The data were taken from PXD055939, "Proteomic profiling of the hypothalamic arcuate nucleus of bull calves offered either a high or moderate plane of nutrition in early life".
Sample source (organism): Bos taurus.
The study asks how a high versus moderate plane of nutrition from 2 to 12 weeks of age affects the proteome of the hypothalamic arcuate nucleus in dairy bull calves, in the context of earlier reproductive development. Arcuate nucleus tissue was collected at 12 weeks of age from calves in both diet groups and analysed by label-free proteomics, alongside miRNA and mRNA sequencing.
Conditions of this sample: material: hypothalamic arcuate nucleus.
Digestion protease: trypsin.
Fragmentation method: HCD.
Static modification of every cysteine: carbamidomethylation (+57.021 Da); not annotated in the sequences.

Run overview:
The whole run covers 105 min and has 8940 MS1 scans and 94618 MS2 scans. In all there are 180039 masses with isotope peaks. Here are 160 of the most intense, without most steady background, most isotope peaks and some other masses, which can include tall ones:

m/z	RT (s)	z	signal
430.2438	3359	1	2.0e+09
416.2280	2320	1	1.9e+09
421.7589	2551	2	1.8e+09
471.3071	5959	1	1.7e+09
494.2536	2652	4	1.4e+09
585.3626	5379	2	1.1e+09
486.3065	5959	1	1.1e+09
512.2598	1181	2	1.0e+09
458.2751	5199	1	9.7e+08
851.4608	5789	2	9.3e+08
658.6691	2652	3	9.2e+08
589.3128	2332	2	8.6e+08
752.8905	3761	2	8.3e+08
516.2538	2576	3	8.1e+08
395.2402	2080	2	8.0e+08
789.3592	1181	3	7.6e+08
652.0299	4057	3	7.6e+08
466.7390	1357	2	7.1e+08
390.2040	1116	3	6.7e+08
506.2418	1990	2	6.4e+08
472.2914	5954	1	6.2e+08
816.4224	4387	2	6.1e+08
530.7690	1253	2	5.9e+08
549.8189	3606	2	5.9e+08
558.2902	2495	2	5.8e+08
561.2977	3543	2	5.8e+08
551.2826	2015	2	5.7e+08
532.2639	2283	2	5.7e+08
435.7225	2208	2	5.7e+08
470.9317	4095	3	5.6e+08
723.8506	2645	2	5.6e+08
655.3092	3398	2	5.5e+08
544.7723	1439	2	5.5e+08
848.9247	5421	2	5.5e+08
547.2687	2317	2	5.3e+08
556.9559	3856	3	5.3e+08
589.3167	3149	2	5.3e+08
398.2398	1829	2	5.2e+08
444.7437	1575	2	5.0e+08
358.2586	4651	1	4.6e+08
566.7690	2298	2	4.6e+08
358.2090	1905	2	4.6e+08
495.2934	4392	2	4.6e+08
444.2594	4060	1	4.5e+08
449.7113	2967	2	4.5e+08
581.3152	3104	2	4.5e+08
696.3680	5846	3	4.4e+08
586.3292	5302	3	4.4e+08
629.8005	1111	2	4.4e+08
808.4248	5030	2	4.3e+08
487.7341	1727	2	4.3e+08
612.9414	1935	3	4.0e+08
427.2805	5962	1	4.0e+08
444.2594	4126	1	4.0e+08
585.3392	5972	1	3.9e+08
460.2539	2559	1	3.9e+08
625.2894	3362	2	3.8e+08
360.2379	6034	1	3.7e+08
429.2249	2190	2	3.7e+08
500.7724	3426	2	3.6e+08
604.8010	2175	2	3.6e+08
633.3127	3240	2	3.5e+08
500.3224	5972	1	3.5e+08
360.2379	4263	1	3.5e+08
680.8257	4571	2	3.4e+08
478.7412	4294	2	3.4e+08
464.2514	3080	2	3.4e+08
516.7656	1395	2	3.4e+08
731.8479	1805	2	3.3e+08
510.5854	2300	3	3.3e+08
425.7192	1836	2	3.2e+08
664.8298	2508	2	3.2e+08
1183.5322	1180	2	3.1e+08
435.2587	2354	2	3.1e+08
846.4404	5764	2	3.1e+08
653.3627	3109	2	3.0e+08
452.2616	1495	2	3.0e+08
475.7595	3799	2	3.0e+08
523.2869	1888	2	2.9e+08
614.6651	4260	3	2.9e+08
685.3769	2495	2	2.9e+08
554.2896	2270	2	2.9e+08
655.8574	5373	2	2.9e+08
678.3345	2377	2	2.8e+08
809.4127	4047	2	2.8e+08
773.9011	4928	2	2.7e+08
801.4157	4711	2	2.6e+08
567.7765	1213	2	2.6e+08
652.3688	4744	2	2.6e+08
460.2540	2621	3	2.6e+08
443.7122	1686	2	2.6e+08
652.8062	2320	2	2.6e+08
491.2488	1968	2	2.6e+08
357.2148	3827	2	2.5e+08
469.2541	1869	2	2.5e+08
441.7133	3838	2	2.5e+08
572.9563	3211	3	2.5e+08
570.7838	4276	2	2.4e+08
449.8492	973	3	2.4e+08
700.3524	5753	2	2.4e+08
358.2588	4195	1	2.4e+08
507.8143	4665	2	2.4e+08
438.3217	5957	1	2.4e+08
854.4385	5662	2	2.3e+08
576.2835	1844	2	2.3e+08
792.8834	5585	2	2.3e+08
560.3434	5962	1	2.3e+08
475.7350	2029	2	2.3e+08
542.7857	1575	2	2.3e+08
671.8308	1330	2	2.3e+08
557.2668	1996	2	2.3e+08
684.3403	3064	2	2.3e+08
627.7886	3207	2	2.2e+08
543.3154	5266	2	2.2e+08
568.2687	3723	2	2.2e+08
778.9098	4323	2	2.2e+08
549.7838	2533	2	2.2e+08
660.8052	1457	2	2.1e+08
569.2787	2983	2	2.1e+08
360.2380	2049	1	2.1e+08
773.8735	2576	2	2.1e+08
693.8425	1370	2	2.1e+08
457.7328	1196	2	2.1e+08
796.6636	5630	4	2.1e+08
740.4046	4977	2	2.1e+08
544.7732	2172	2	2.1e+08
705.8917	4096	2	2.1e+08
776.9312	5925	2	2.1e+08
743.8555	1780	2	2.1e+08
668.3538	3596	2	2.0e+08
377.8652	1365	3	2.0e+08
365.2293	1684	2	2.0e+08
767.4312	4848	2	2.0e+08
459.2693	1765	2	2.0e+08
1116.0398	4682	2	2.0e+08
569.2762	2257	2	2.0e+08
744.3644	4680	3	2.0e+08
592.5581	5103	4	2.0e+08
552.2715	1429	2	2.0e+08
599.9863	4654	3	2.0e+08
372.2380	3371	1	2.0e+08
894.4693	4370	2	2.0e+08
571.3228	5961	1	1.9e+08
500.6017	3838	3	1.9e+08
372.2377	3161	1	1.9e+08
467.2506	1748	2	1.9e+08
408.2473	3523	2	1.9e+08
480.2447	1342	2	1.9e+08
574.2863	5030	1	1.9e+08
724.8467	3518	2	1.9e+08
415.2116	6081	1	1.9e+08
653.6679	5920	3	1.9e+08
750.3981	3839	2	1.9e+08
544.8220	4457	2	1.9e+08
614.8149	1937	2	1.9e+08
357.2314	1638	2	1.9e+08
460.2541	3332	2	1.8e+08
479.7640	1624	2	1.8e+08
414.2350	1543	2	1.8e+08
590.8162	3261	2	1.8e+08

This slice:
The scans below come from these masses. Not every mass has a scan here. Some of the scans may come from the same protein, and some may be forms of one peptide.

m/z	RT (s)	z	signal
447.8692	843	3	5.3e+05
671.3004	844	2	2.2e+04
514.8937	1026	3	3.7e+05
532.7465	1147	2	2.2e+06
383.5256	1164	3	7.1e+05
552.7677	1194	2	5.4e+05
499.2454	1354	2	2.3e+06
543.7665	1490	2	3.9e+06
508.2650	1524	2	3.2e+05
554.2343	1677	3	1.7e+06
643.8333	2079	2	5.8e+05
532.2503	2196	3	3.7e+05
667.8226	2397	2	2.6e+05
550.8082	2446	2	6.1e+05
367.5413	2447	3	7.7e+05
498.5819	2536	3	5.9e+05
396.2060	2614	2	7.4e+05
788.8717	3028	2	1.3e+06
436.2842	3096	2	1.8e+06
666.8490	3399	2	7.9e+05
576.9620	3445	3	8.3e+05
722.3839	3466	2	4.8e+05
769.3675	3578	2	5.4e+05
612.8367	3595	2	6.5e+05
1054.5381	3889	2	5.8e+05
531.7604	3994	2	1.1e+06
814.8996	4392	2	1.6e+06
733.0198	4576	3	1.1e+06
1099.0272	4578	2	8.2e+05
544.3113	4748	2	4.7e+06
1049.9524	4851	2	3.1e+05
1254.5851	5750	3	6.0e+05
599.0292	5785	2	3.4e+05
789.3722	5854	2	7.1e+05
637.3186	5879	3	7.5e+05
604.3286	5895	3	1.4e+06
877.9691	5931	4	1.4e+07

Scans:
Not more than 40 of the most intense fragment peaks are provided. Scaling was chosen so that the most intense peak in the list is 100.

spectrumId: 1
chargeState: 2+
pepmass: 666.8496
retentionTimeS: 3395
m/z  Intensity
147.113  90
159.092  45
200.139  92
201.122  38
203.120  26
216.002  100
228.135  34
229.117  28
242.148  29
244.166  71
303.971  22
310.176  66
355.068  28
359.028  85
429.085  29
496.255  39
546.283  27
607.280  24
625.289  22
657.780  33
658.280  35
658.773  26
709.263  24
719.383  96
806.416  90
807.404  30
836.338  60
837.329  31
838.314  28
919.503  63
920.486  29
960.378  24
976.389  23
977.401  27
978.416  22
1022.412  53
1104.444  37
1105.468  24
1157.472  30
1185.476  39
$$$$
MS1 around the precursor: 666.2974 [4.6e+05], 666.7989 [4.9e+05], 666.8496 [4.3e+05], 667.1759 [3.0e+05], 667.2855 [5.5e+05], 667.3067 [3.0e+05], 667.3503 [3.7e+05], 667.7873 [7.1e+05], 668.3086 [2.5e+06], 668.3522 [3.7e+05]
Fragment ions: 719.383 = y6, 806.416 = y7 +S, 919.503 = y8 +L, 229.117 = b2 +DL, 201.122 = a2
Sequence: DLGQLSPGVQYR
How sure: 0.90
Not ruled out: -
Source protein: cyclin-dependent kinase (CDK18, A0AAF6DLR2)

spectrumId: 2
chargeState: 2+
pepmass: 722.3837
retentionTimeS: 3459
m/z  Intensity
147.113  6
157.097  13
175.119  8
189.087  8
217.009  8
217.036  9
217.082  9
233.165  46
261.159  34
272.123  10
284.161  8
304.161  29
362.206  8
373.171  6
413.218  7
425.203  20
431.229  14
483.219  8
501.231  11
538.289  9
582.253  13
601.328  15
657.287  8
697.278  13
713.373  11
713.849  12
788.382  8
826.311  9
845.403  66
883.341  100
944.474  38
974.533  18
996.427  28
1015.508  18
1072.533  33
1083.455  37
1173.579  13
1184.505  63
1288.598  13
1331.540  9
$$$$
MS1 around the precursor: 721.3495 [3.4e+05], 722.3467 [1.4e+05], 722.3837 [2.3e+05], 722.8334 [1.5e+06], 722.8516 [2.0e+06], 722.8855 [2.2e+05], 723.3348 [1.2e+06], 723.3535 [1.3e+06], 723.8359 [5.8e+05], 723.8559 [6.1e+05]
Fragment ions: 175.119 = y1 +R, 304.161 = y2 +E, 601.328 = y5 +PVT, 974.533 = y8 +PLY, 713.373 = parent-H2O^2
Sequence: QVQNPLYPVTER
How sure: 0.60
Not ruled out: -
Source protein: G-protein coupled receptor 37-like 1 (GPR37L1, Q17QD8), if the peptide is right

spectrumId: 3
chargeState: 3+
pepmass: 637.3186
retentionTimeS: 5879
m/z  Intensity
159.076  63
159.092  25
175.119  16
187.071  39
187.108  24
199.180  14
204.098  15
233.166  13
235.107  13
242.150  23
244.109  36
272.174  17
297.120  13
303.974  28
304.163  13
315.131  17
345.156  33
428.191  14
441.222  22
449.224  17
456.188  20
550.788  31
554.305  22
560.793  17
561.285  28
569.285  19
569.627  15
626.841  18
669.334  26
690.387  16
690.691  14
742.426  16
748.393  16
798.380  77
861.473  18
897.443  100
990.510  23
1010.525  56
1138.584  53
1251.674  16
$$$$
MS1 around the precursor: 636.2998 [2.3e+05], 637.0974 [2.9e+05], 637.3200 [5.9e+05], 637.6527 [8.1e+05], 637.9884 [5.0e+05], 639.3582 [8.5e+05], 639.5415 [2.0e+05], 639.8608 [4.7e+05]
Fragment ions: 175.119 = y1 +R, 304.163 = y2 +E, 441.222 = y3 +H, 554.305 = y4 +L, 669.334 = y5 +D, 798.380 = y6 +E, 897.443 = y7 +V, 449.224 = y7^2, 1010.525 = y8 +I, 1138.584 = y9 +Q, 1251.674 = y10 +I, 187.071 = b2 +DA, 315.131 = b3 +Q, 560.793 = y9-H2O^2, 561.285 = y9-NH3^2, 297.120 = b3-H2O, 159.076 = a2, 242.150 = IQ internal, 244.109 = GW internal, 345.156 = TGW internal, 159.092 = imm. W
Sequence: DAQTGWIQIVEDLHER
How sure: 0.99
Not ruled out: -
Source protein: RAB3 GTPase activating non-catalytic protein subunit 2 (RAB3GAP2, A0AAA9T768)

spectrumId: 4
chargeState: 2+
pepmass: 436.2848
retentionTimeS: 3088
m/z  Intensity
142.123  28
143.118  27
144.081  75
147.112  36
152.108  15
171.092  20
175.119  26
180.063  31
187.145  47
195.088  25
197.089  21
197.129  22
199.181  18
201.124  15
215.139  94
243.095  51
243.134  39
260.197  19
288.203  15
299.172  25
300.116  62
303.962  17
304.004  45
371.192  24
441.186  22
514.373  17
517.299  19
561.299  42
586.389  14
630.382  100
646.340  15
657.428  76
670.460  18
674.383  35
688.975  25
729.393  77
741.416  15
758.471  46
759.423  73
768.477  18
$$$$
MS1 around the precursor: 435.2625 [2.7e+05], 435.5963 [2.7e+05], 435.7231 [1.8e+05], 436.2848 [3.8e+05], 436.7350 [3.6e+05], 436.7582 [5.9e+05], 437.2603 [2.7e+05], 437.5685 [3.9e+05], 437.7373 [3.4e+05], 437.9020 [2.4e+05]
Fragment ions: 147.112 = y1 +K, 260.197 = y2 +L, 586.389 = y5 +VQV, 657.428 = y6 +A, 758.471 = y7 +T, 215.139 = b2 +LT, 197.129 = b2-H2O, 187.145 = a2, 299.172 = AVQ internal
Sequence: LTAVQVLK
How sure: 0.99
Not ruled out: -
Source protein: Ribosomal protein S6 kinase (RPS6KA2, A0A3Q1LNQ6)

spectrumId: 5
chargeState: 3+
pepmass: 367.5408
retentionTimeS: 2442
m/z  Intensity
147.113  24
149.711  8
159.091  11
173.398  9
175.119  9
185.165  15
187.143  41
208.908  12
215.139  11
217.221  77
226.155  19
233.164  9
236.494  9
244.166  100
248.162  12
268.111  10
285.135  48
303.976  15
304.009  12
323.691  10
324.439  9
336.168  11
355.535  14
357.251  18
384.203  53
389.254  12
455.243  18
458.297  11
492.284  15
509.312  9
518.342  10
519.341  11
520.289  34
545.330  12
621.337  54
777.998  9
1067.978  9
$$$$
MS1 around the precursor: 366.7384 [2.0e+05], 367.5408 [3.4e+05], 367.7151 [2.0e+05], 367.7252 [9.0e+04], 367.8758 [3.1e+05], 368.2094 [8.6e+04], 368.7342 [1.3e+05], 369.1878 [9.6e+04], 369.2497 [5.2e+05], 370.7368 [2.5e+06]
Fragment ions: 147.113 = y1 +K, 244.166 = y2 +P, 357.251 = y3 +L, 458.297 = y4 +T, 545.330 = y5 +S, 323.691 = y6^2 +T, 285.135 = b2 +FH, 384.203 = b3 +V, 455.243 = b4 +A, 226.155 = y2-H2O
Sequence: FHVATSTLPK
How sure: 0.99
Not ruled out: -
Source protein: G-protein coupled receptor 37-like 1 (GPR37L1, Q17QD8)

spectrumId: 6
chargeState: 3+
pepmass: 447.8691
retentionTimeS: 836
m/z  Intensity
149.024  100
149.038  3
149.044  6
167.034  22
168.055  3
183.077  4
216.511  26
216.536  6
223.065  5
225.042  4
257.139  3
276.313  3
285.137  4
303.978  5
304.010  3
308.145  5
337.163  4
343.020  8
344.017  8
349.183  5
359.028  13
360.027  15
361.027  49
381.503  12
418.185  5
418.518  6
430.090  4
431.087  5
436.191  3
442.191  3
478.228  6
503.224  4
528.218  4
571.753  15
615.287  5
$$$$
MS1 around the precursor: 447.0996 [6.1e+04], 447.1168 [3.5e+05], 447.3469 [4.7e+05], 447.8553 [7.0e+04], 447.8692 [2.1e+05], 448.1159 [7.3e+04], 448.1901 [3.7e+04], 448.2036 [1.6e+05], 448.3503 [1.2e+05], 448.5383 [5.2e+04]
Fragment ions: 349.183 = y3 +SSR, 478.228 = y4 +E, 615.287 = y5 +H, 308.145 = y5^2, 503.224 = y8^2 +FQD, 571.753 = y9^2 +H, 381.503 = y9^3, 337.163 = b3 +AQH, 183.077 = b2-NH3, 442.191 = parent-NH3^3
Sequence: AQHFQDHESSR
How sure: 0.90
Not ruled out: -
Source protein: Propionyl-CoA carboxylase alpha chain, mitochondrial (PCCA, A4FV90)

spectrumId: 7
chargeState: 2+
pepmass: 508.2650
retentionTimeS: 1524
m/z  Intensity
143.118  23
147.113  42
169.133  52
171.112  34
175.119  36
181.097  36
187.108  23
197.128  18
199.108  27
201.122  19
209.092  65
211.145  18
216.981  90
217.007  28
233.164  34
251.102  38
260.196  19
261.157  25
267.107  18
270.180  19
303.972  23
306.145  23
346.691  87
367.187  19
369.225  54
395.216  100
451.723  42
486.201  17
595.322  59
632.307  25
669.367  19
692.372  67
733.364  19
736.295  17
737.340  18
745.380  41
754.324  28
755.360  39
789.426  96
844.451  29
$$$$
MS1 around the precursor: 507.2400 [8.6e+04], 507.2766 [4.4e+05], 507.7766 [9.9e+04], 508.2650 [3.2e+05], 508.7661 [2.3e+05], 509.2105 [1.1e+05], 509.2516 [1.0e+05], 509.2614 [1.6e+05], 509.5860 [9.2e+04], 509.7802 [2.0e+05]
Fragment ions: 175.119 = y1 +R, 369.225 = y3 +PP, 595.322 = y5 +PE, 692.372 = y6 +P, 346.691 = y6^2, 789.426 = y7 +P, 395.216 = y7^2, 209.092 = b2-H2O, 306.145 = b3-H2O, 199.108 = a2
Sequence: EPPPPEPPR
How sure: 0.99
Not ruled out: -
Source protein: CD99 antigen-like protein 2 (CD99L2, A1A4K1)

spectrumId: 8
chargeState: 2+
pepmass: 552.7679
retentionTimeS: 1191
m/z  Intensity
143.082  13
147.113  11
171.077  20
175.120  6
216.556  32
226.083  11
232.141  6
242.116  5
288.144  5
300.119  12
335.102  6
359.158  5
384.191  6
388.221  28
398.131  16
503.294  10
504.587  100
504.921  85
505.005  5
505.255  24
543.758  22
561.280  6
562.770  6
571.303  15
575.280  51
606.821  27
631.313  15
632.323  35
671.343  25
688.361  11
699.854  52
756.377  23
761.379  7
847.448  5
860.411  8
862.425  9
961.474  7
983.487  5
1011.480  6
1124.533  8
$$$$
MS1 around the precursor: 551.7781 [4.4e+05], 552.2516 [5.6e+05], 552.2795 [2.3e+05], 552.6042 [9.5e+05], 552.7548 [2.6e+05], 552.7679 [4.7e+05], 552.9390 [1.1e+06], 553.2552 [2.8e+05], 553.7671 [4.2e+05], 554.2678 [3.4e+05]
Fragment ions: 175.120 = y1 +R, 232.141 = y2 +G, 503.294 = y5 +SAI, 761.379 = y7 +EE, 862.425 = y8 +T, 226.083 = b2-NH3, 543.758 = parent-H2O^2
Sequence: QNTEESAIGR
How sure: 0.90
Not ruled out: -
Source protein: Solute carrier family 39 member 10 (SLC39A10, F1MM82)

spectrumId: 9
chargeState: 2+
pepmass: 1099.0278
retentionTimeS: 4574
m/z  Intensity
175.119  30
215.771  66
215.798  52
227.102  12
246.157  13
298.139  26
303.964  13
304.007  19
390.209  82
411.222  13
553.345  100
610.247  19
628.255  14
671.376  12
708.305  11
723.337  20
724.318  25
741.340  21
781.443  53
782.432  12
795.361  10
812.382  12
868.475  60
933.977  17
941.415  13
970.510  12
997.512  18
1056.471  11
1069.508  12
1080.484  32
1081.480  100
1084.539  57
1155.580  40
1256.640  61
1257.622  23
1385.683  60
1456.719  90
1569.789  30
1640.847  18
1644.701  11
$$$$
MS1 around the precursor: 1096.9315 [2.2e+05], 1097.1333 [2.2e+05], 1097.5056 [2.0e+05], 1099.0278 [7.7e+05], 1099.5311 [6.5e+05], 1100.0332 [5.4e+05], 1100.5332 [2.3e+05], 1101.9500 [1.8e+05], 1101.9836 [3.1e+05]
Fragment ions: 175.119 = y1 +R, 246.157 = y2 +A, 553.345 = y5 +PPL, 781.443 = y7 +PM, 868.475 = y8 +S, 997.512 = y9 +E, 1084.539 = y10 +S, 1155.580 = y11 +A, 1256.640 = y12 +T, 1385.683 = y13 +E, 1456.719 = y14 +A, 1569.789 = y15 +L, 1640.847 = y16 +A, 933.977 = y18^2 +PE, 628.255 = b6, 741.340 = b7 +L, 812.382 = b8 +A, 941.415 = b9 +E, 1644.701 = b16, 610.247 = b6-H2O, 723.337 = b7-H2O, 724.318 = b7-NH3, 795.361 = b8-NH3, 227.102 = PE internal, 298.139 = PEA internal, 411.222 = PEAL internal
Sequence: ENSPEALAETASESPMPPLAR
How sure: 0.99
Not ruled out: -
Source protein: Na(+)/H(+) exchange regulatory cofactor NHE-RF1 (NHERF1, Q3SZK8)

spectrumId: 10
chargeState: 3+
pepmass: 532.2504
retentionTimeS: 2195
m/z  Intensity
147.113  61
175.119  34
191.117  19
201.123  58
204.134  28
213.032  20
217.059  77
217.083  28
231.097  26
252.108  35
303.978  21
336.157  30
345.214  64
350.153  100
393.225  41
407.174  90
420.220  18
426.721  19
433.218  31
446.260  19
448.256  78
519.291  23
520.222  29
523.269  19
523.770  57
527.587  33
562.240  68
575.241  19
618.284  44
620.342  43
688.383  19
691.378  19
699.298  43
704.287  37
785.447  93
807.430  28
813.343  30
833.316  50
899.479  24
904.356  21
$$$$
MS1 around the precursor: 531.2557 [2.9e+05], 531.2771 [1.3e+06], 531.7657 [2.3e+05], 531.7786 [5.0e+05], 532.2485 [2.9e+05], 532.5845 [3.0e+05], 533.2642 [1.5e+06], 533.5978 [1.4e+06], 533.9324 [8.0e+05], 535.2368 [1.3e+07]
Fragment ions: 147.113 = y1 +K, 204.134 = y2 +G, 448.256 = y4 +PF, 519.291 = y5 +A, 620.342 = y6 +T, 691.378 = y7 +A, 575.241 = b5, 704.287 = b6 +E, 833.316 = b7 +E, 904.356 = b8 +A
Sequence: DRDSTEEAATAPFGK
How sure: 0.99
Not ruled out: -
Source protein: RAB3 GTPase activating non-catalytic protein subunit 2 (RAB3GAP2, A0AAA9T768)

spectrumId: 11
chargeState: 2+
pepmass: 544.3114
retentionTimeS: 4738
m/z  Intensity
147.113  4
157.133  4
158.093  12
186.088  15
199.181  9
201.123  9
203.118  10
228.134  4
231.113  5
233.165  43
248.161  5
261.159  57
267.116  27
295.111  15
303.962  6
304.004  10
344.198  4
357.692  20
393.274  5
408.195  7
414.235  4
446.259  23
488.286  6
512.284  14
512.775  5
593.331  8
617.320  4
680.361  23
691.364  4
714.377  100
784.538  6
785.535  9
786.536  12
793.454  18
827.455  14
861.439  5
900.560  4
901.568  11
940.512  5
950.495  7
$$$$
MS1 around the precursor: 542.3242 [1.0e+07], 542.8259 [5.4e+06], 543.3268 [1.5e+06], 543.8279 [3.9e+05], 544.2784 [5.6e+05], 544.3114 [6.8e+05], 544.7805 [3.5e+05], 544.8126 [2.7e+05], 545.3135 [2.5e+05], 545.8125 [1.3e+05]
Fragment ions: 488.286 = y4, 617.320 = y5 +E, 714.377 = y6 +P, 357.692 = y6^2, 827.455 = y7 +I, 414.235 = y7^2, 261.159 = b2 +LF, 158.093 = y1-NH3, 233.165 = a2
Sequence: LFIPEELAR
How sure: 0.98
Not ruled out: -
Source protein: Membrane-associated progesterone receptor component 1 (CYB5D2, E1BLU0)
Probable second peptide in the scan: M[+15.9949]FLSFPTTK [z=2] - 147.113 = y1, 248.161 = y2, 295.111 = b2, 408.195 = b3, 446.259 = y4, 593.331 = y5, 680.361 = y6, 940.512 = y8

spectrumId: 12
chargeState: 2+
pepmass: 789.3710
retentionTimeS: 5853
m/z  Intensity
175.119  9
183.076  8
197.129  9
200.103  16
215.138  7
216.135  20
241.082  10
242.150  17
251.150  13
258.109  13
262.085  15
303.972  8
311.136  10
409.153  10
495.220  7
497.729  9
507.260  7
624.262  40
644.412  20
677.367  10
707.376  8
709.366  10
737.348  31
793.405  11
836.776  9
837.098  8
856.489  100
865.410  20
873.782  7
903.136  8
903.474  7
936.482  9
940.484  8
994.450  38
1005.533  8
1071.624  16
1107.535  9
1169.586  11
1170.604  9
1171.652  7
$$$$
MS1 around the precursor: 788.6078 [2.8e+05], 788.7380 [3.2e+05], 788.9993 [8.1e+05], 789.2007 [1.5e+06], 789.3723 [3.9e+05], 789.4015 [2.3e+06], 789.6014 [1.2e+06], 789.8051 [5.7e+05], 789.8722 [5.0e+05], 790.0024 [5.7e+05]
Fragment ions: 507.260 = y4, 707.376 = y6 +TV, 1169.586 = y10, 262.085 = b2 +M[+15.9949]N, 409.153 = b3 +F
Sequence: M[+15.9949]NFSDFLTVMTQK
How sure: 0.90
Not ruled out: -
Source protein: Centrin-2 (CETN2, Q2TBN3)

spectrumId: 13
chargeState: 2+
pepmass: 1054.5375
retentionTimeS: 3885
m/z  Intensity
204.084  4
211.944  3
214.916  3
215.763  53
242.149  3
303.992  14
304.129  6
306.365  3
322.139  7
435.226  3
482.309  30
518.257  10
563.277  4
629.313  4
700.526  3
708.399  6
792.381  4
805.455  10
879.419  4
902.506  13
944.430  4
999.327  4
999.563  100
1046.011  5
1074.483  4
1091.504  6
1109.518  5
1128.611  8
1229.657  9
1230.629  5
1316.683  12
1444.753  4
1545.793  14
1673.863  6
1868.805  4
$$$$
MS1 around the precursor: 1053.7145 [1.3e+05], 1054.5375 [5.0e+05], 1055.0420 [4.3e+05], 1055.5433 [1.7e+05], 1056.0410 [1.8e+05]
Fragment ions: 482.309 = y4, 708.399 = y6 +PE, 805.455 = y7 +P, 902.506 = y8 +P, 999.563 = y9 +P, 1128.611 = y10 +E, 1229.657 = y11 +T, 1316.683 = y12 +S, 1444.753 = y13 +Q, 1545.793 = y14 +T, 1673.863 = y15 +Q, 322.139 = b3 +YSA, 435.226 = b4 +L, 563.277 = b5 +Q, 792.381 = b7 +TQ, 879.419 = b8 +S, 1109.518 = b10 +TE, 304.129 = b3-H2O, 1091.504 = b10-H2O, 1046.011 = parent-NH3^2, 242.149 = LQ internal
Sequence: YSALQTQSTEPPPPEPPRI
How sure: 0.99
Not ruled out: -
Source protein: CD99 antigen-like protein 2 (CD99L2, A1A4K1)

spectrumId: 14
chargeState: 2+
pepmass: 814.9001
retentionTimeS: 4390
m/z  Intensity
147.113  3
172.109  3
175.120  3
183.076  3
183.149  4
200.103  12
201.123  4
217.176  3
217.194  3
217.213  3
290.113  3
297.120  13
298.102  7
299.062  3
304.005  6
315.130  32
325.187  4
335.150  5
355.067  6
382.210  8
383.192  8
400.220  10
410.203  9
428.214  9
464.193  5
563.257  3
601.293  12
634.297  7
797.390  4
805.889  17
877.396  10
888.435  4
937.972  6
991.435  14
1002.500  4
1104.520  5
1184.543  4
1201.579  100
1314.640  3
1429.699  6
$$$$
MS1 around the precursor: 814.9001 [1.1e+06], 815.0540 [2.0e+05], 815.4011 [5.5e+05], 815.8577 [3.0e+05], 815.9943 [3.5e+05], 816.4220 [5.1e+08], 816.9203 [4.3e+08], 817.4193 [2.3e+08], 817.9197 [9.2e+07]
Fragment ions: 175.120 = y1 +R, 335.150 = y2 +C, 464.193 = y3 +E, 563.257 = y4 +V, 634.297 = y5 +A, 877.396 = y7 +GW, 991.435 = y8 +N, 1104.520 = y9 +I, 1201.579 = y10 +P, 601.293 = y10^2, 1429.699 = y12 +DI, 200.103 = b2 +QA, 315.130 = b3 +D, 428.214 = b4 +I, 1184.543 = y10-NH3, 183.076 = b2-NH3, 297.120 = b3-H2O, 298.102 = b3-NH3, 410.203 = b4-H2O, 172.109 = a2, 400.220 = a4, 805.889 = parent-H2O^2, 325.187 = PIN internal, 382.210 = PING internal
Sequence: QADIPINGWAVECR
How sure: 0.99
Not ruled out: -
Source protein: Propionyl-CoA carboxylase alpha chain, mitochondrial (PCCA, A4FV90)

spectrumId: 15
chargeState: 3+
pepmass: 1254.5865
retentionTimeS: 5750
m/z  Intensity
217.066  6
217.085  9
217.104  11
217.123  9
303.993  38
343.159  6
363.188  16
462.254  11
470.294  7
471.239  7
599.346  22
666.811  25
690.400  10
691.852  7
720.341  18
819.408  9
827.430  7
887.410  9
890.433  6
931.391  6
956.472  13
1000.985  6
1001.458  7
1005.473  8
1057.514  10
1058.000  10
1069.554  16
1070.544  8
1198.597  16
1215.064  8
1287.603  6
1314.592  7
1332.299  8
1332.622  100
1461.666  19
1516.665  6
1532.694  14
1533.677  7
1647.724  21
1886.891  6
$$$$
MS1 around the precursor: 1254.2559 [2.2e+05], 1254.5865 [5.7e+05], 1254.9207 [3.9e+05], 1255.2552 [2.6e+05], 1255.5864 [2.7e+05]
Fragment ions: 363.188 = y3 +TDK, 462.254 = y4 +V, 720.341 = y6 +EE, 819.408 = y7 +V, 890.433 = y8 +A, 1005.473 = y9 +D, 1332.622 = y12 +PTE, 666.811 = y12^2, 1461.666 = y13 +E, 1532.694 = y14 +A, 1647.724 = y15 +D, 470.294 = b4, 599.346 = b5 +E, 827.430 = b7 +PM, 956.472 = b8 +E, 1069.554 = b9 +I, 1198.597 = b10 +E, 887.410 = b15^2, 1886.891 = b16 +L, 1057.514 = b18^2 +NL, 1215.064 = b21^2 +DAE, 1314.592 = y12-H2O, 691.852 = b12-H2O^2, 343.159 = DLN internal
Sequence: KIEVEPMEIETTEEDLNLDAEPTEDAVEEVTDK as its M+1 isotope
How sure: 0.99
Not ruled out: -
Source protein: Ribosomal protein S6 kinase (RPS6KA2, A0A3Q1LNQ6)

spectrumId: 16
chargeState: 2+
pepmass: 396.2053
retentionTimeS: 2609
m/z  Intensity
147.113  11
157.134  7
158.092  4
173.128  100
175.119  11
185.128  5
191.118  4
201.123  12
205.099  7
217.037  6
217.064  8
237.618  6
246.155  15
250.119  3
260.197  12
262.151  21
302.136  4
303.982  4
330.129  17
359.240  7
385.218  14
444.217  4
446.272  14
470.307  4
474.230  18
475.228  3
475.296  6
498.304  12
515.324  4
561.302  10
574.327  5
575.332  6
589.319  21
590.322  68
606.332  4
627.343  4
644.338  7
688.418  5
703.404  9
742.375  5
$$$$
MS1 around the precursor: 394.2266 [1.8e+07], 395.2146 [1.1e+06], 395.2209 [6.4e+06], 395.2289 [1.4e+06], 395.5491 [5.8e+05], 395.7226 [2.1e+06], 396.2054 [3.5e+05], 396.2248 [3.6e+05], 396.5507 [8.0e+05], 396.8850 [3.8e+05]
Fragment ions: 175.119 = y1 +R, 262.151 = y2 +S, 474.230 = y4 +PD, 237.618 = y4^2, 644.338 = y6 +GL, 205.099 = b2 +FG, 158.092 = y1-NH3
Sequence: FGLPDSR
How sure: 0.99
Not ruled out: -
Source protein: RAB3 GTPase activating non-catalytic protein subunit 2 (RAB3GAP2, A0AAA9T768)

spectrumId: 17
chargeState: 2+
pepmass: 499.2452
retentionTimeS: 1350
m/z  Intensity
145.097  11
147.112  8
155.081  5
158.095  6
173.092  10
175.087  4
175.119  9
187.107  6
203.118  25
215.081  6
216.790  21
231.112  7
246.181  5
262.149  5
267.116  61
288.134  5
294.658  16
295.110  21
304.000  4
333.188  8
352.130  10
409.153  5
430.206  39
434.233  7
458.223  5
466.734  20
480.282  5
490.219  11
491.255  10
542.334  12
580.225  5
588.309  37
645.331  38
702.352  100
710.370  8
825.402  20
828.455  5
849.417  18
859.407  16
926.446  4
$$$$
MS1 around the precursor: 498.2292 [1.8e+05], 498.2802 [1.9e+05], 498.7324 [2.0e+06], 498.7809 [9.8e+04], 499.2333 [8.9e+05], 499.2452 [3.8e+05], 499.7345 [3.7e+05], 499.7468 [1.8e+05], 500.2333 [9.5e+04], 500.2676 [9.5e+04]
Fragment ions: 147.112 = y1 +K, 246.181 = y2 +V, 480.282 = y4 +YA, 710.370 = y6 +TE, 825.402 = y7 +D, 926.446 = y8 +T, 173.092 = b2 +AT, 155.081 = b2-H2O, 145.097 = a2
Sequence: ATDTEYAVK
How sure: 0.90
Not ruled out: -
Source protein: Ribosomal protein S6 kinase (RPS6KA2, A0A3Q1LNQ6)

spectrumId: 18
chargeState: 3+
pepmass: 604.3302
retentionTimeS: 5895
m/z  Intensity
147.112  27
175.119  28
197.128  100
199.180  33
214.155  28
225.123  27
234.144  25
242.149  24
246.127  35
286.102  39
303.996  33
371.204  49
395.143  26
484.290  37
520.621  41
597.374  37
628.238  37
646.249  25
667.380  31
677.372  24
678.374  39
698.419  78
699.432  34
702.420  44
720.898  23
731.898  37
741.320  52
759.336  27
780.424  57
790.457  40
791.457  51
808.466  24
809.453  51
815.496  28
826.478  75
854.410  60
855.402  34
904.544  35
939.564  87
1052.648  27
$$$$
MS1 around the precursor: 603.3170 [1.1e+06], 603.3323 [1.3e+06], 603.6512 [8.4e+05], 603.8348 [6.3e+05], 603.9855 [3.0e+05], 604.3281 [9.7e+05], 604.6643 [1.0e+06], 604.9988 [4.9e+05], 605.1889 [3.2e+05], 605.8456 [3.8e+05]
Fragment ions: 147.112 = y1 +K, 234.144 = y2 +S, 371.204 = y3 +H, 484.290 = y4 +L, 597.374 = y5 +L, 698.419 = y6 +T, 826.478 = y7 +Q, 939.564 = y8 +L, 1052.648 = y9 +L, 720.898 = y12^2 +DCL, 242.149 = b2 +QL, 646.249 = b5 +EDC, 759.336 = b6 +L, 808.466 = y7-H2O, 809.453 = y7-NH3, 225.123 = b2-NH3, 628.238 = b5-H2O, 741.320 = b6-H2O, 854.410 = b7-H2O, 855.402 = b7-NH3, 780.424 = b13-H2O^2, 214.155 = a2
Sequence: QLEDCLLLQTLLHSK
How sure: 0.99
Not ruled out: -
Source protein: RAB3 GTPase activating non-catalytic protein subunit 2 (RAB3GAP2, A0AAA9T768)

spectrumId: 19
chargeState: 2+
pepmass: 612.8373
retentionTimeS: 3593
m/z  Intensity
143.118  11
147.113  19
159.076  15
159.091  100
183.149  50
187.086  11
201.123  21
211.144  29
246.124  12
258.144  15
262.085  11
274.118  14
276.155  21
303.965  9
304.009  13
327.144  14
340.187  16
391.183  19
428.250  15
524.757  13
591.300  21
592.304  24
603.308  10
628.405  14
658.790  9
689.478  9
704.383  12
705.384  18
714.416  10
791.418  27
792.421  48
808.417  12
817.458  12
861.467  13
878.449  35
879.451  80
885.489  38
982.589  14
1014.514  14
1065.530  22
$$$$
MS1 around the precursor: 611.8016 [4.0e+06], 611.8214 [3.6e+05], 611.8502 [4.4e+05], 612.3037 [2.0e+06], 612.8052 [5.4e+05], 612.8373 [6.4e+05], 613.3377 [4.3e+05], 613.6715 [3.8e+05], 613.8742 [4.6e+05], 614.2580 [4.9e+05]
Fragment ions: 147.113 = y1 +K, 628.405 = y6, 885.489 = y8 +PC, 211.144 = b2 +PI, 340.187 = b3 +E, 201.123 = y2-NH3, 183.149 = a2
Sequence: PIEPCPSILAK
How sure: 0.65
Not ruled out: -
Source protein: G-protein coupled receptor 37-like 1 (GPR37L1, Q17QD8), if the peptide is right

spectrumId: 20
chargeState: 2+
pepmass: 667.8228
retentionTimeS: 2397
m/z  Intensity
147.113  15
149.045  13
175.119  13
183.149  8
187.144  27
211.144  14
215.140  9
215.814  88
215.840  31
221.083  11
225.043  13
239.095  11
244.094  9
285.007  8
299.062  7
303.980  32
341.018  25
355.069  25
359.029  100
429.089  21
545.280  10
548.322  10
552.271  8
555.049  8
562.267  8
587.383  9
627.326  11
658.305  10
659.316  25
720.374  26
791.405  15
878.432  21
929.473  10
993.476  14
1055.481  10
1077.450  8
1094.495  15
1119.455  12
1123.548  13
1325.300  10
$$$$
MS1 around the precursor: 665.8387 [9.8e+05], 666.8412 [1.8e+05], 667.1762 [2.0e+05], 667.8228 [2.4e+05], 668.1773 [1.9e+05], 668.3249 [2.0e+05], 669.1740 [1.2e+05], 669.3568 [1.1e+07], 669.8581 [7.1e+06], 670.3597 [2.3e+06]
Fragment ions: 175.119 = y1 +R, 548.322 = y4 +LM[+15.9949]I, 720.374 = y6 +GD, 791.405 = y7 +A, 878.432 = y8 +S, 993.476 = y9 +D, 929.473 = y9-CH4SO, 552.271 = y10-H2O^2, 659.316 = parent-NH3^2
Sequence: VGGQDSAGDLM[+15.9949]IR
How sure: 0.99
Not ruled out: -
Source protein: Contactin 4 (CNTN4, E1BE12)

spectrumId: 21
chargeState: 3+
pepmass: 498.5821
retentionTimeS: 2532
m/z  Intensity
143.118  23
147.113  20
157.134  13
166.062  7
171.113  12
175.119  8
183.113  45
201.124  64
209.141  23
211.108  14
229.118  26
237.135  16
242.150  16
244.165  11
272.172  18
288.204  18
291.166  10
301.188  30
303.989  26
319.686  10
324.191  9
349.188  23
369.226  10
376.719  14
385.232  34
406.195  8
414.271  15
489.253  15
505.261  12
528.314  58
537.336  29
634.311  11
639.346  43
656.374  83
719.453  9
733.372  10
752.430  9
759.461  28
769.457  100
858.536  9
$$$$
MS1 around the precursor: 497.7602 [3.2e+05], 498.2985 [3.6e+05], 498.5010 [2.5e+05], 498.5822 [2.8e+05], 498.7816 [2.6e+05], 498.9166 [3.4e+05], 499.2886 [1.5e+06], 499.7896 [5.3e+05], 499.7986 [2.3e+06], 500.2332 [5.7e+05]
Fragment ions: 147.113 = y1 +K, 291.166 = y3 +GS, 406.195 = y4 +D, 505.261 = y5 +V, 733.372 = y7 +VE
Sequence: LLHSYM[+15.9949]VEVDGSK
How sure: 0.90
Not ruled out: -
Source protein: Propionyl-CoA carboxylase alpha chain, mitochondrial (PCCA, A4FV90)

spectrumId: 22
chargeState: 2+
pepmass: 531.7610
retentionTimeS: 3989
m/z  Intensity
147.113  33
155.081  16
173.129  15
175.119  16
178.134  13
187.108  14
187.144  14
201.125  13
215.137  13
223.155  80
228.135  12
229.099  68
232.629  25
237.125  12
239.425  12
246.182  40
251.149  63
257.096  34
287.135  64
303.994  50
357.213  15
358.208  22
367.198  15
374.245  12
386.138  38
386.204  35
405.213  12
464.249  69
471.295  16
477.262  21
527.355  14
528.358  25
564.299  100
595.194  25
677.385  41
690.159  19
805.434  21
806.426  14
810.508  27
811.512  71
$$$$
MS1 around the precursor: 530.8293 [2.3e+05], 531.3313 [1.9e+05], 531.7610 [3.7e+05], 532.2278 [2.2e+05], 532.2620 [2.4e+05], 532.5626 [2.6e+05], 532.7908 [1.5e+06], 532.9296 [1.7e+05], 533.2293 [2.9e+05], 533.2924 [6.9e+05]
Fragment ions: none
Sequence: no confident match

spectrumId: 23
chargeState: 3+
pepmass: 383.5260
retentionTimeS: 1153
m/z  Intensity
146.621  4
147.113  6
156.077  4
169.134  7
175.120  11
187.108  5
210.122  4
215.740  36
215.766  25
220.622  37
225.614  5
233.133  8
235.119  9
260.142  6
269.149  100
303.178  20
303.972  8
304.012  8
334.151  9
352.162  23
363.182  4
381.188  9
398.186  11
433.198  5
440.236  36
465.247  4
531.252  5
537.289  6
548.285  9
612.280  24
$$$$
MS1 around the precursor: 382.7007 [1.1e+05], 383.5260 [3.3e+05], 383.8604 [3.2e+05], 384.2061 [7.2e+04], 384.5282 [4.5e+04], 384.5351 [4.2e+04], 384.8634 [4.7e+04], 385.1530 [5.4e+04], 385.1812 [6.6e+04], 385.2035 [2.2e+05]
Fragment ions: 175.120 = y1 +R, 303.178 = y2 +Q, 440.236 = y3 +H, 220.622 = y3^2, 537.289 = y4 +P, 269.149 = y4^2, 398.186 = b3 +M[+15.9949]LH, 612.280 = b5 +VD, 548.285 = b5-CH4SO, 233.133 = a2, 235.119 = PH internal, 352.162 = HVD internal, 465.247 = LHVD internal
Sequence: M[+15.9949]LHVDPHQR
How sure: 0.99
Not ruled out: -
Source protein: Ribosomal protein S6 kinase (RPS6KA2, A0A3Q1LNQ6)

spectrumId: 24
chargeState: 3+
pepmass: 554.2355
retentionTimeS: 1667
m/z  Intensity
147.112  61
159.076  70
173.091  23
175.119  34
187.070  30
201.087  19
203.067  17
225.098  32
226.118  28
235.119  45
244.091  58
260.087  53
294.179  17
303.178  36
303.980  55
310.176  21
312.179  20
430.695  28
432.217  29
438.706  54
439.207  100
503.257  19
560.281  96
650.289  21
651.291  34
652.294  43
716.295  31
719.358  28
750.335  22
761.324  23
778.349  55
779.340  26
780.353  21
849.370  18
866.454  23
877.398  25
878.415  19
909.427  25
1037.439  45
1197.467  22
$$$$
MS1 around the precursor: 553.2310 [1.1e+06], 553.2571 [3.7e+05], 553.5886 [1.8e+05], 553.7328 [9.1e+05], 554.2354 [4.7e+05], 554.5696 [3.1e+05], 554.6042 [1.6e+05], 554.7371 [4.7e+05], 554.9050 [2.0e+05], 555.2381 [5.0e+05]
Fragment ions: 147.112 = y1 +K, 294.179 = y2 +F, 1037.439 = y9, 1197.467 = y10 +C, 716.295 = y12^2 +PH, 159.076 = b2 +TG, 750.335 = y6-H2O
Sequence: TGAPHCPGDEDETFK
How sure: 0.90
Not ruled out: -
Source protein: Carboxypeptidase D (CPD, E1BLR9)

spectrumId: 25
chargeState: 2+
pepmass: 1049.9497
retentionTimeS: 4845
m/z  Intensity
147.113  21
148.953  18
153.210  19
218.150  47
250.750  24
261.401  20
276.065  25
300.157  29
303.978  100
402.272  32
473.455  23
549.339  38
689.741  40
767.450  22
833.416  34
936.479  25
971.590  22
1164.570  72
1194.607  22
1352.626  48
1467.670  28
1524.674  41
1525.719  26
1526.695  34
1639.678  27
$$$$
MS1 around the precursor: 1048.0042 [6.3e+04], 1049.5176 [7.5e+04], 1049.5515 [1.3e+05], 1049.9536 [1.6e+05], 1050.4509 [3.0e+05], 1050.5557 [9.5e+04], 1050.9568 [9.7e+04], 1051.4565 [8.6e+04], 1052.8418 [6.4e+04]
Fragment ions: 147.113 = y1 +K, 218.150 = y2 +A, 402.272 = y4 +AL, 549.339 = y5 +F, 936.479 = y8 +EEE, 1164.570 = y10 +LD, 1352.626 = y12 +GM, 1467.670 = y13 +D, 1524.674 = y14 +G, 300.157 = b3 +LAD, 276.065 = DC internal
Sequence: LADCDGDGMLDEEEFALAK
How sure: 0.99
Not ruled out: -
Source protein: EH domain containing 4 (EHD4, E1BJV0)

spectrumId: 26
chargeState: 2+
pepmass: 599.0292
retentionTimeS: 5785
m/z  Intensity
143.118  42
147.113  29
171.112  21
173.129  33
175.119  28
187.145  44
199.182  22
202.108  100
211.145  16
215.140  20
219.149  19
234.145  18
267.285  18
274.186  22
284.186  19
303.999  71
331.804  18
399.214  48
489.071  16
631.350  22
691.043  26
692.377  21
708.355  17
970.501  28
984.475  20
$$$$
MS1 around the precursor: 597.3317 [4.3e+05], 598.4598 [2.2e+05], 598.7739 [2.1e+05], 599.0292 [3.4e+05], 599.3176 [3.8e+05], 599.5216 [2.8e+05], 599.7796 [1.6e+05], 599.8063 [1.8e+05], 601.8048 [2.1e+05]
Fragment ions: none
Sequence: no reliable match

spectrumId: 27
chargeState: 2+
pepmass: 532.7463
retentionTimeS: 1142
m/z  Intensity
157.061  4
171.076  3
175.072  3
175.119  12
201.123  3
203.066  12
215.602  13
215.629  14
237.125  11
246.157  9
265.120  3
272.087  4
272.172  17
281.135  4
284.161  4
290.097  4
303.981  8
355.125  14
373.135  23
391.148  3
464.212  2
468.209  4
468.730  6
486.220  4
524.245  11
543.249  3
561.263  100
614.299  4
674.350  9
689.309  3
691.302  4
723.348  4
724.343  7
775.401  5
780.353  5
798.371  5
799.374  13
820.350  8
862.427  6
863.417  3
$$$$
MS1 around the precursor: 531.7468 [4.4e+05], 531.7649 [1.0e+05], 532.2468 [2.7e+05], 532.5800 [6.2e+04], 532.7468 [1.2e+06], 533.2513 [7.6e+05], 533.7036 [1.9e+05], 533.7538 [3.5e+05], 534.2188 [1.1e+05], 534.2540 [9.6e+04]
Fragment ions: 175.119 = y1 +R, 272.172 = y2 +P, 775.401 = y7, 862.427 = y8 +S, 203.066 = b2 +SD, 290.097 = b3 +S, 272.087 = b3-H2O, 175.072 = a2
Sequence: SDSDSSTLPR
How sure: 0.75
Not ruled out: -
Source protein: WWC family member 3 (WWC3, A0AAA9THC7), if the peptide is right

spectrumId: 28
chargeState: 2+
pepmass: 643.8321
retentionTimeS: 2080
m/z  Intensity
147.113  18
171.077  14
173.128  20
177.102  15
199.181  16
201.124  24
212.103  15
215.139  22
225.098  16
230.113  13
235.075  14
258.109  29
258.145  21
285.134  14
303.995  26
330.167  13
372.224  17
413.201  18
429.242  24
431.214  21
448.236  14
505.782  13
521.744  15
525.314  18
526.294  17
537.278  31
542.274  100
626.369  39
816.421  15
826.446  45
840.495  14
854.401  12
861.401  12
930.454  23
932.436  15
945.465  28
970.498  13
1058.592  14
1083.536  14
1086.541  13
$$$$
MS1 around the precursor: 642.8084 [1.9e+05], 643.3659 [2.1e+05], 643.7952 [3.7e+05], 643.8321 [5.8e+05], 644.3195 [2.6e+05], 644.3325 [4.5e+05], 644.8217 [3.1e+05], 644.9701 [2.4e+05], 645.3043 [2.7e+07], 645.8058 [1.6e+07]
Fragment ions: 147.113 = y1 +K, 372.224 = y3 +PQ, 930.454 = y8, 1086.541 = y10 +GV, 201.124 = b2 +SL, 258.145 = b3 +G, 173.128 = a2
Sequence: SLGVESDVQPQK
How sure: 0.90
Not ruled out: -
Source protein: Stonin-1 (STON1, A0AAA9SE16)

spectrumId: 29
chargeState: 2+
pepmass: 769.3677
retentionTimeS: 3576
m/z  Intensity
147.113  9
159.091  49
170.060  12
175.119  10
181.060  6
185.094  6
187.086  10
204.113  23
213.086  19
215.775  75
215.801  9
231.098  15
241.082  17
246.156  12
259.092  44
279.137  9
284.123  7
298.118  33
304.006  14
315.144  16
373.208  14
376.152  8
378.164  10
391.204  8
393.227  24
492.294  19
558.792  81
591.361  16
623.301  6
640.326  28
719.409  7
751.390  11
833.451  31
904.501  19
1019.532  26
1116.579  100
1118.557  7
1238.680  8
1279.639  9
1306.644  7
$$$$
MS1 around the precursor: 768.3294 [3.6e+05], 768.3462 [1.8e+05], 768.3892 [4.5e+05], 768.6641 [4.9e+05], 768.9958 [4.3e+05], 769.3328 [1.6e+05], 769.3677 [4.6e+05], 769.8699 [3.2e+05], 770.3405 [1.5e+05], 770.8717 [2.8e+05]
Fragment ions: 175.119 = y1 +R, 246.156 = y2 +A, 393.227 = y3 +F, 492.294 = y4 +V, 591.361 = y5 +V, 904.501 = y8 +ANQ, 1019.532 = y9 +N[+0.9840], 1116.579 = y10 +P, 558.792 = y10^2, 1279.639 = y11 +Y, 640.326 = y11^2, 259.092 = b2 +EE, 241.082 = b2-H2O, 231.098 = a2, 185.094 = PN[+0.9840]-CO internal, 213.086 = PN[+0.9840] internal, 284.123 = PN[+0.9840]A internal, 376.152 = YPN[+0.9840] internal
Sequence: EEYPN[+0.9840]ANQVVFAR
How sure: 0.99
Not ruled out: -
Source protein: Endoplasmic reticulum resident protein 44 (ERP44, Q3T0L2)

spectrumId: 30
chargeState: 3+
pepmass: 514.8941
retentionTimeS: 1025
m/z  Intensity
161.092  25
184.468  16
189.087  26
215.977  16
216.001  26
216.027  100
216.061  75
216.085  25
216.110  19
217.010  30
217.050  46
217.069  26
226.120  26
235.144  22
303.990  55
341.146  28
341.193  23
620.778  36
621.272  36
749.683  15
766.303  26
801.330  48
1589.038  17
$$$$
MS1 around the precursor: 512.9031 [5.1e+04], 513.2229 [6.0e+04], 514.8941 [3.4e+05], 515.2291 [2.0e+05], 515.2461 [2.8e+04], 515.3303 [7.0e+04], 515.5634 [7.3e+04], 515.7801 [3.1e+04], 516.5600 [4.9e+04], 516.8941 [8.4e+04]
Fragment ions: 341.193 = y3 +GHK, 801.330 = y7, 620.778 = y11^2, 189.087 = b2 +TS, 161.092 = a2, 341.146 = PQD internal
Sequence: TSNPQDVTEDDGHK
How sure: 0.90
Not ruled out: -
Source protein: Solute carrier family 12 member 6 (SLC12A6, A0A3Q1M2S7)

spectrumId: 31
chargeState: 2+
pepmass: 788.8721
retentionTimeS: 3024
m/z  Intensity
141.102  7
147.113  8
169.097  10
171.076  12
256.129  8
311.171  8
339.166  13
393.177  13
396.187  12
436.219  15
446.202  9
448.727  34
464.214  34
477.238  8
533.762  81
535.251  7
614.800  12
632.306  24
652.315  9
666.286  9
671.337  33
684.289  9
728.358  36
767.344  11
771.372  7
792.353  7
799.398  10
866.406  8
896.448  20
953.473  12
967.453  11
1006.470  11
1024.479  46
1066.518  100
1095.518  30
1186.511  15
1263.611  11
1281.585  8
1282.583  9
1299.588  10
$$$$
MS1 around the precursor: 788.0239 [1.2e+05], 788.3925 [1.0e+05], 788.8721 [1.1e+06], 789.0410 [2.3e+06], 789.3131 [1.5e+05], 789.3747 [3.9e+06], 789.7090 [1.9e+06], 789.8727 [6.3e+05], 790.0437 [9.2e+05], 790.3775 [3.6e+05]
Fragment ions: 147.113 = y1 +K, 652.315 = y5, 767.344 = y6 +D, 866.406 = y7 +V, 967.453 = y8 +T, 1024.479 = y9 +G, 1095.518 = y10 +A, 1263.611 = y12 +PA, 632.306 = y12^2, 1186.511 = b12, 1299.588 = b13 +I, 1006.470 = y9-H2O, 393.177 = b4-H2O, 464.214 = b5-H2O, 535.251 = b6-H2O, 1281.585 = b13-H2O, 256.129 = SPA internal, 1282.583 = b13-H2O+i
Sequence: EPSPAAGTVDTCIMK
How sure: 0.99
Not ruled out: -
Source protein: G-protein coupled receptor 37-like 1 (GPR37L1, Q17QD8)

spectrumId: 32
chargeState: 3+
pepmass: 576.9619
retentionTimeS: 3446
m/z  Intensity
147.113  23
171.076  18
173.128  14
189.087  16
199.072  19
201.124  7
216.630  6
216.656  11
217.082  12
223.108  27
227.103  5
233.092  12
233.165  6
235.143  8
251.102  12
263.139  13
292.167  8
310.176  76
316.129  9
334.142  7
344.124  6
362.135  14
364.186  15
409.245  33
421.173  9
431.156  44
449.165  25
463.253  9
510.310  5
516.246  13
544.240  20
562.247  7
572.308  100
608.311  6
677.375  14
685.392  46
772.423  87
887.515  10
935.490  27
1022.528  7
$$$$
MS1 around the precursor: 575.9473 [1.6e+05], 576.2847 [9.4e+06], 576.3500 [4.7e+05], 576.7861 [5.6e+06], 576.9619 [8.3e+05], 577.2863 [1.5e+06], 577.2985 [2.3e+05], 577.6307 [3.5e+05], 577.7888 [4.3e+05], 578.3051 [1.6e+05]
Fragment ions: 147.113 = y1 +K, 677.375 = y6, 887.515 = y8 +PL
Sequence: EGAAWTPEPLPQAPHK
How sure: 0.60
Not ruled out: -
Source protein: Acetylserotonin O-methyltransferase-like (ASMTL, Q3SZB1), if the peptide is right
Probable second peptide in the scan: ESYSIYVYK [z=2] - 217.082 = b2, 310.176 = y2, 409.245 = y3, 572.308 = y4, 685.392 = y5, 772.423 = y6, 935.490 = y7

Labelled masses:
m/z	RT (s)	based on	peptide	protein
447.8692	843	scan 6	AQHFQDHESSR	PCCA
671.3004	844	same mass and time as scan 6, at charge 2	AQHFQDHESSR	PCCA
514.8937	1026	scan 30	TSNPQDVTEDDGHK	SLC12A6
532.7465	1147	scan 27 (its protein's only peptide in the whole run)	SDSDSSTLPR (uncertain)	WWC3, if the peptide is right (rests on one peptide)
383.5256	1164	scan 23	M[+15.9949]LHVDPHQR	RPS6KA2
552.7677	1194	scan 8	QNTEESAIGR	SLC39A10
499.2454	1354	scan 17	ATDTEYAVK	RPS6KA2
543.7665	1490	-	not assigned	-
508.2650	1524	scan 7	EPPPPEPPR	CD99L2
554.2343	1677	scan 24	TGAPHCPGDEDETFK	CPD
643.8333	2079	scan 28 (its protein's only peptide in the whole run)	SLGVESDVQPQK	STON1 (rests on one peptide)
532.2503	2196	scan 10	DRDSTEEAATAPFGK	RAB3GAP2
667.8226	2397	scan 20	VGGQDSAGDLM[+15.9949]IR	CNTN4
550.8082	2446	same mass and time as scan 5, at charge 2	FHVATSTLPK	GPR37L1
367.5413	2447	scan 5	FHVATSTLPK	GPR37L1
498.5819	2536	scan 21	LLHSYM[+15.9949]VEVDGSK	PCCA
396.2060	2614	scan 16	FGLPDSR	RAB3GAP2
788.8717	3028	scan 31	EPSPAAGTVDTCIMK	GPR37L1
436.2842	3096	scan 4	LTAVQVLK	RPS6KA2
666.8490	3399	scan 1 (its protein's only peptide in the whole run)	DLGQLSPGVQYR	CDK18 (rests on one peptide)
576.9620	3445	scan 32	EGAAWTPEPLPQAPHK (uncertain)	ASMTL, if the peptide is right
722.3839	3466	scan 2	QVQNPLYPVTER (uncertain)	GPR37L1, if the peptide is right
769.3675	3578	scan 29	EEYPN[+0.9840]ANQVVFAR	ERP44
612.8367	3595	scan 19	PIEPCPSILAK (uncertain)	GPR37L1, if the peptide is right
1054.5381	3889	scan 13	YSALQTQSTEPPPPEPPRI	CD99L2
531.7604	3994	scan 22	not assigned	-
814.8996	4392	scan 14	QADIPINGWAVECR	PCCA
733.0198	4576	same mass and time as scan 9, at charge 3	ENSPEALAETASESPMPPLAR	NHERF1
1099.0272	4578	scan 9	ENSPEALAETASESPMPPLAR	NHERF1
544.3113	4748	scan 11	LFIPEELAR	CYB5D2
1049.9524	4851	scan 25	LADCDGDGMLDEEEFALAK	EHD4
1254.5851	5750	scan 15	KIEVEPMEIETTEEDLNLDAEPTEDAVEEVTDK as its M+1 isotope	RPS6KA2
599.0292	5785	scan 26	not assigned	-
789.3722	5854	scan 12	M[+15.9949]NFSDFLTVMTQK	CETN2
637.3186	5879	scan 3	DAQTGWIQIVEDLHER	RAB3GAP2
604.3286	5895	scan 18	QLEDCLLLQTLLHSK	RAB3GAP2
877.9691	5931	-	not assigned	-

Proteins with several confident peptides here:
- Scans 3, 10, 16 and 18: 4 peptides of RAB3 GTPase activating non-catalytic protein subunit 2 (RAB3GAP2, A0AAA9T768). These scans cover residues 381-387, 430-445, 895-909 and 1237-1251 of its 1396 residues.
- Scans 4, 15, 17 and 23: 4 peptides of Ribosomal protein S6 kinase (RPS6KA2, A0A3Q1LNQ6). These scans cover residues 12-44, 462-470 and 678-694 of its 759 residues.
- Scans 5 and 31: 2 peptides of G-protein coupled receptor 37-like 1 (GPR37L1, Q17QD8). These scans cover residues 229-238 and 275-289 of its 482 residues. Scans 2 and 19 may belong here too.
- Scans 6, 14 and 21: 3 peptides of Propionyl-CoA carboxylase alpha chain, mitochondrial (PCCA, A4FV90). These scans cover residues 386-399, 540-550 and 590-602 of its 741 residues.
- Scans 7 and 13: 2 peptides of CD99 antigen-like protein 2 (CD99L2, A1A4K1). These scans cover residues 199-217 of its 217 residues.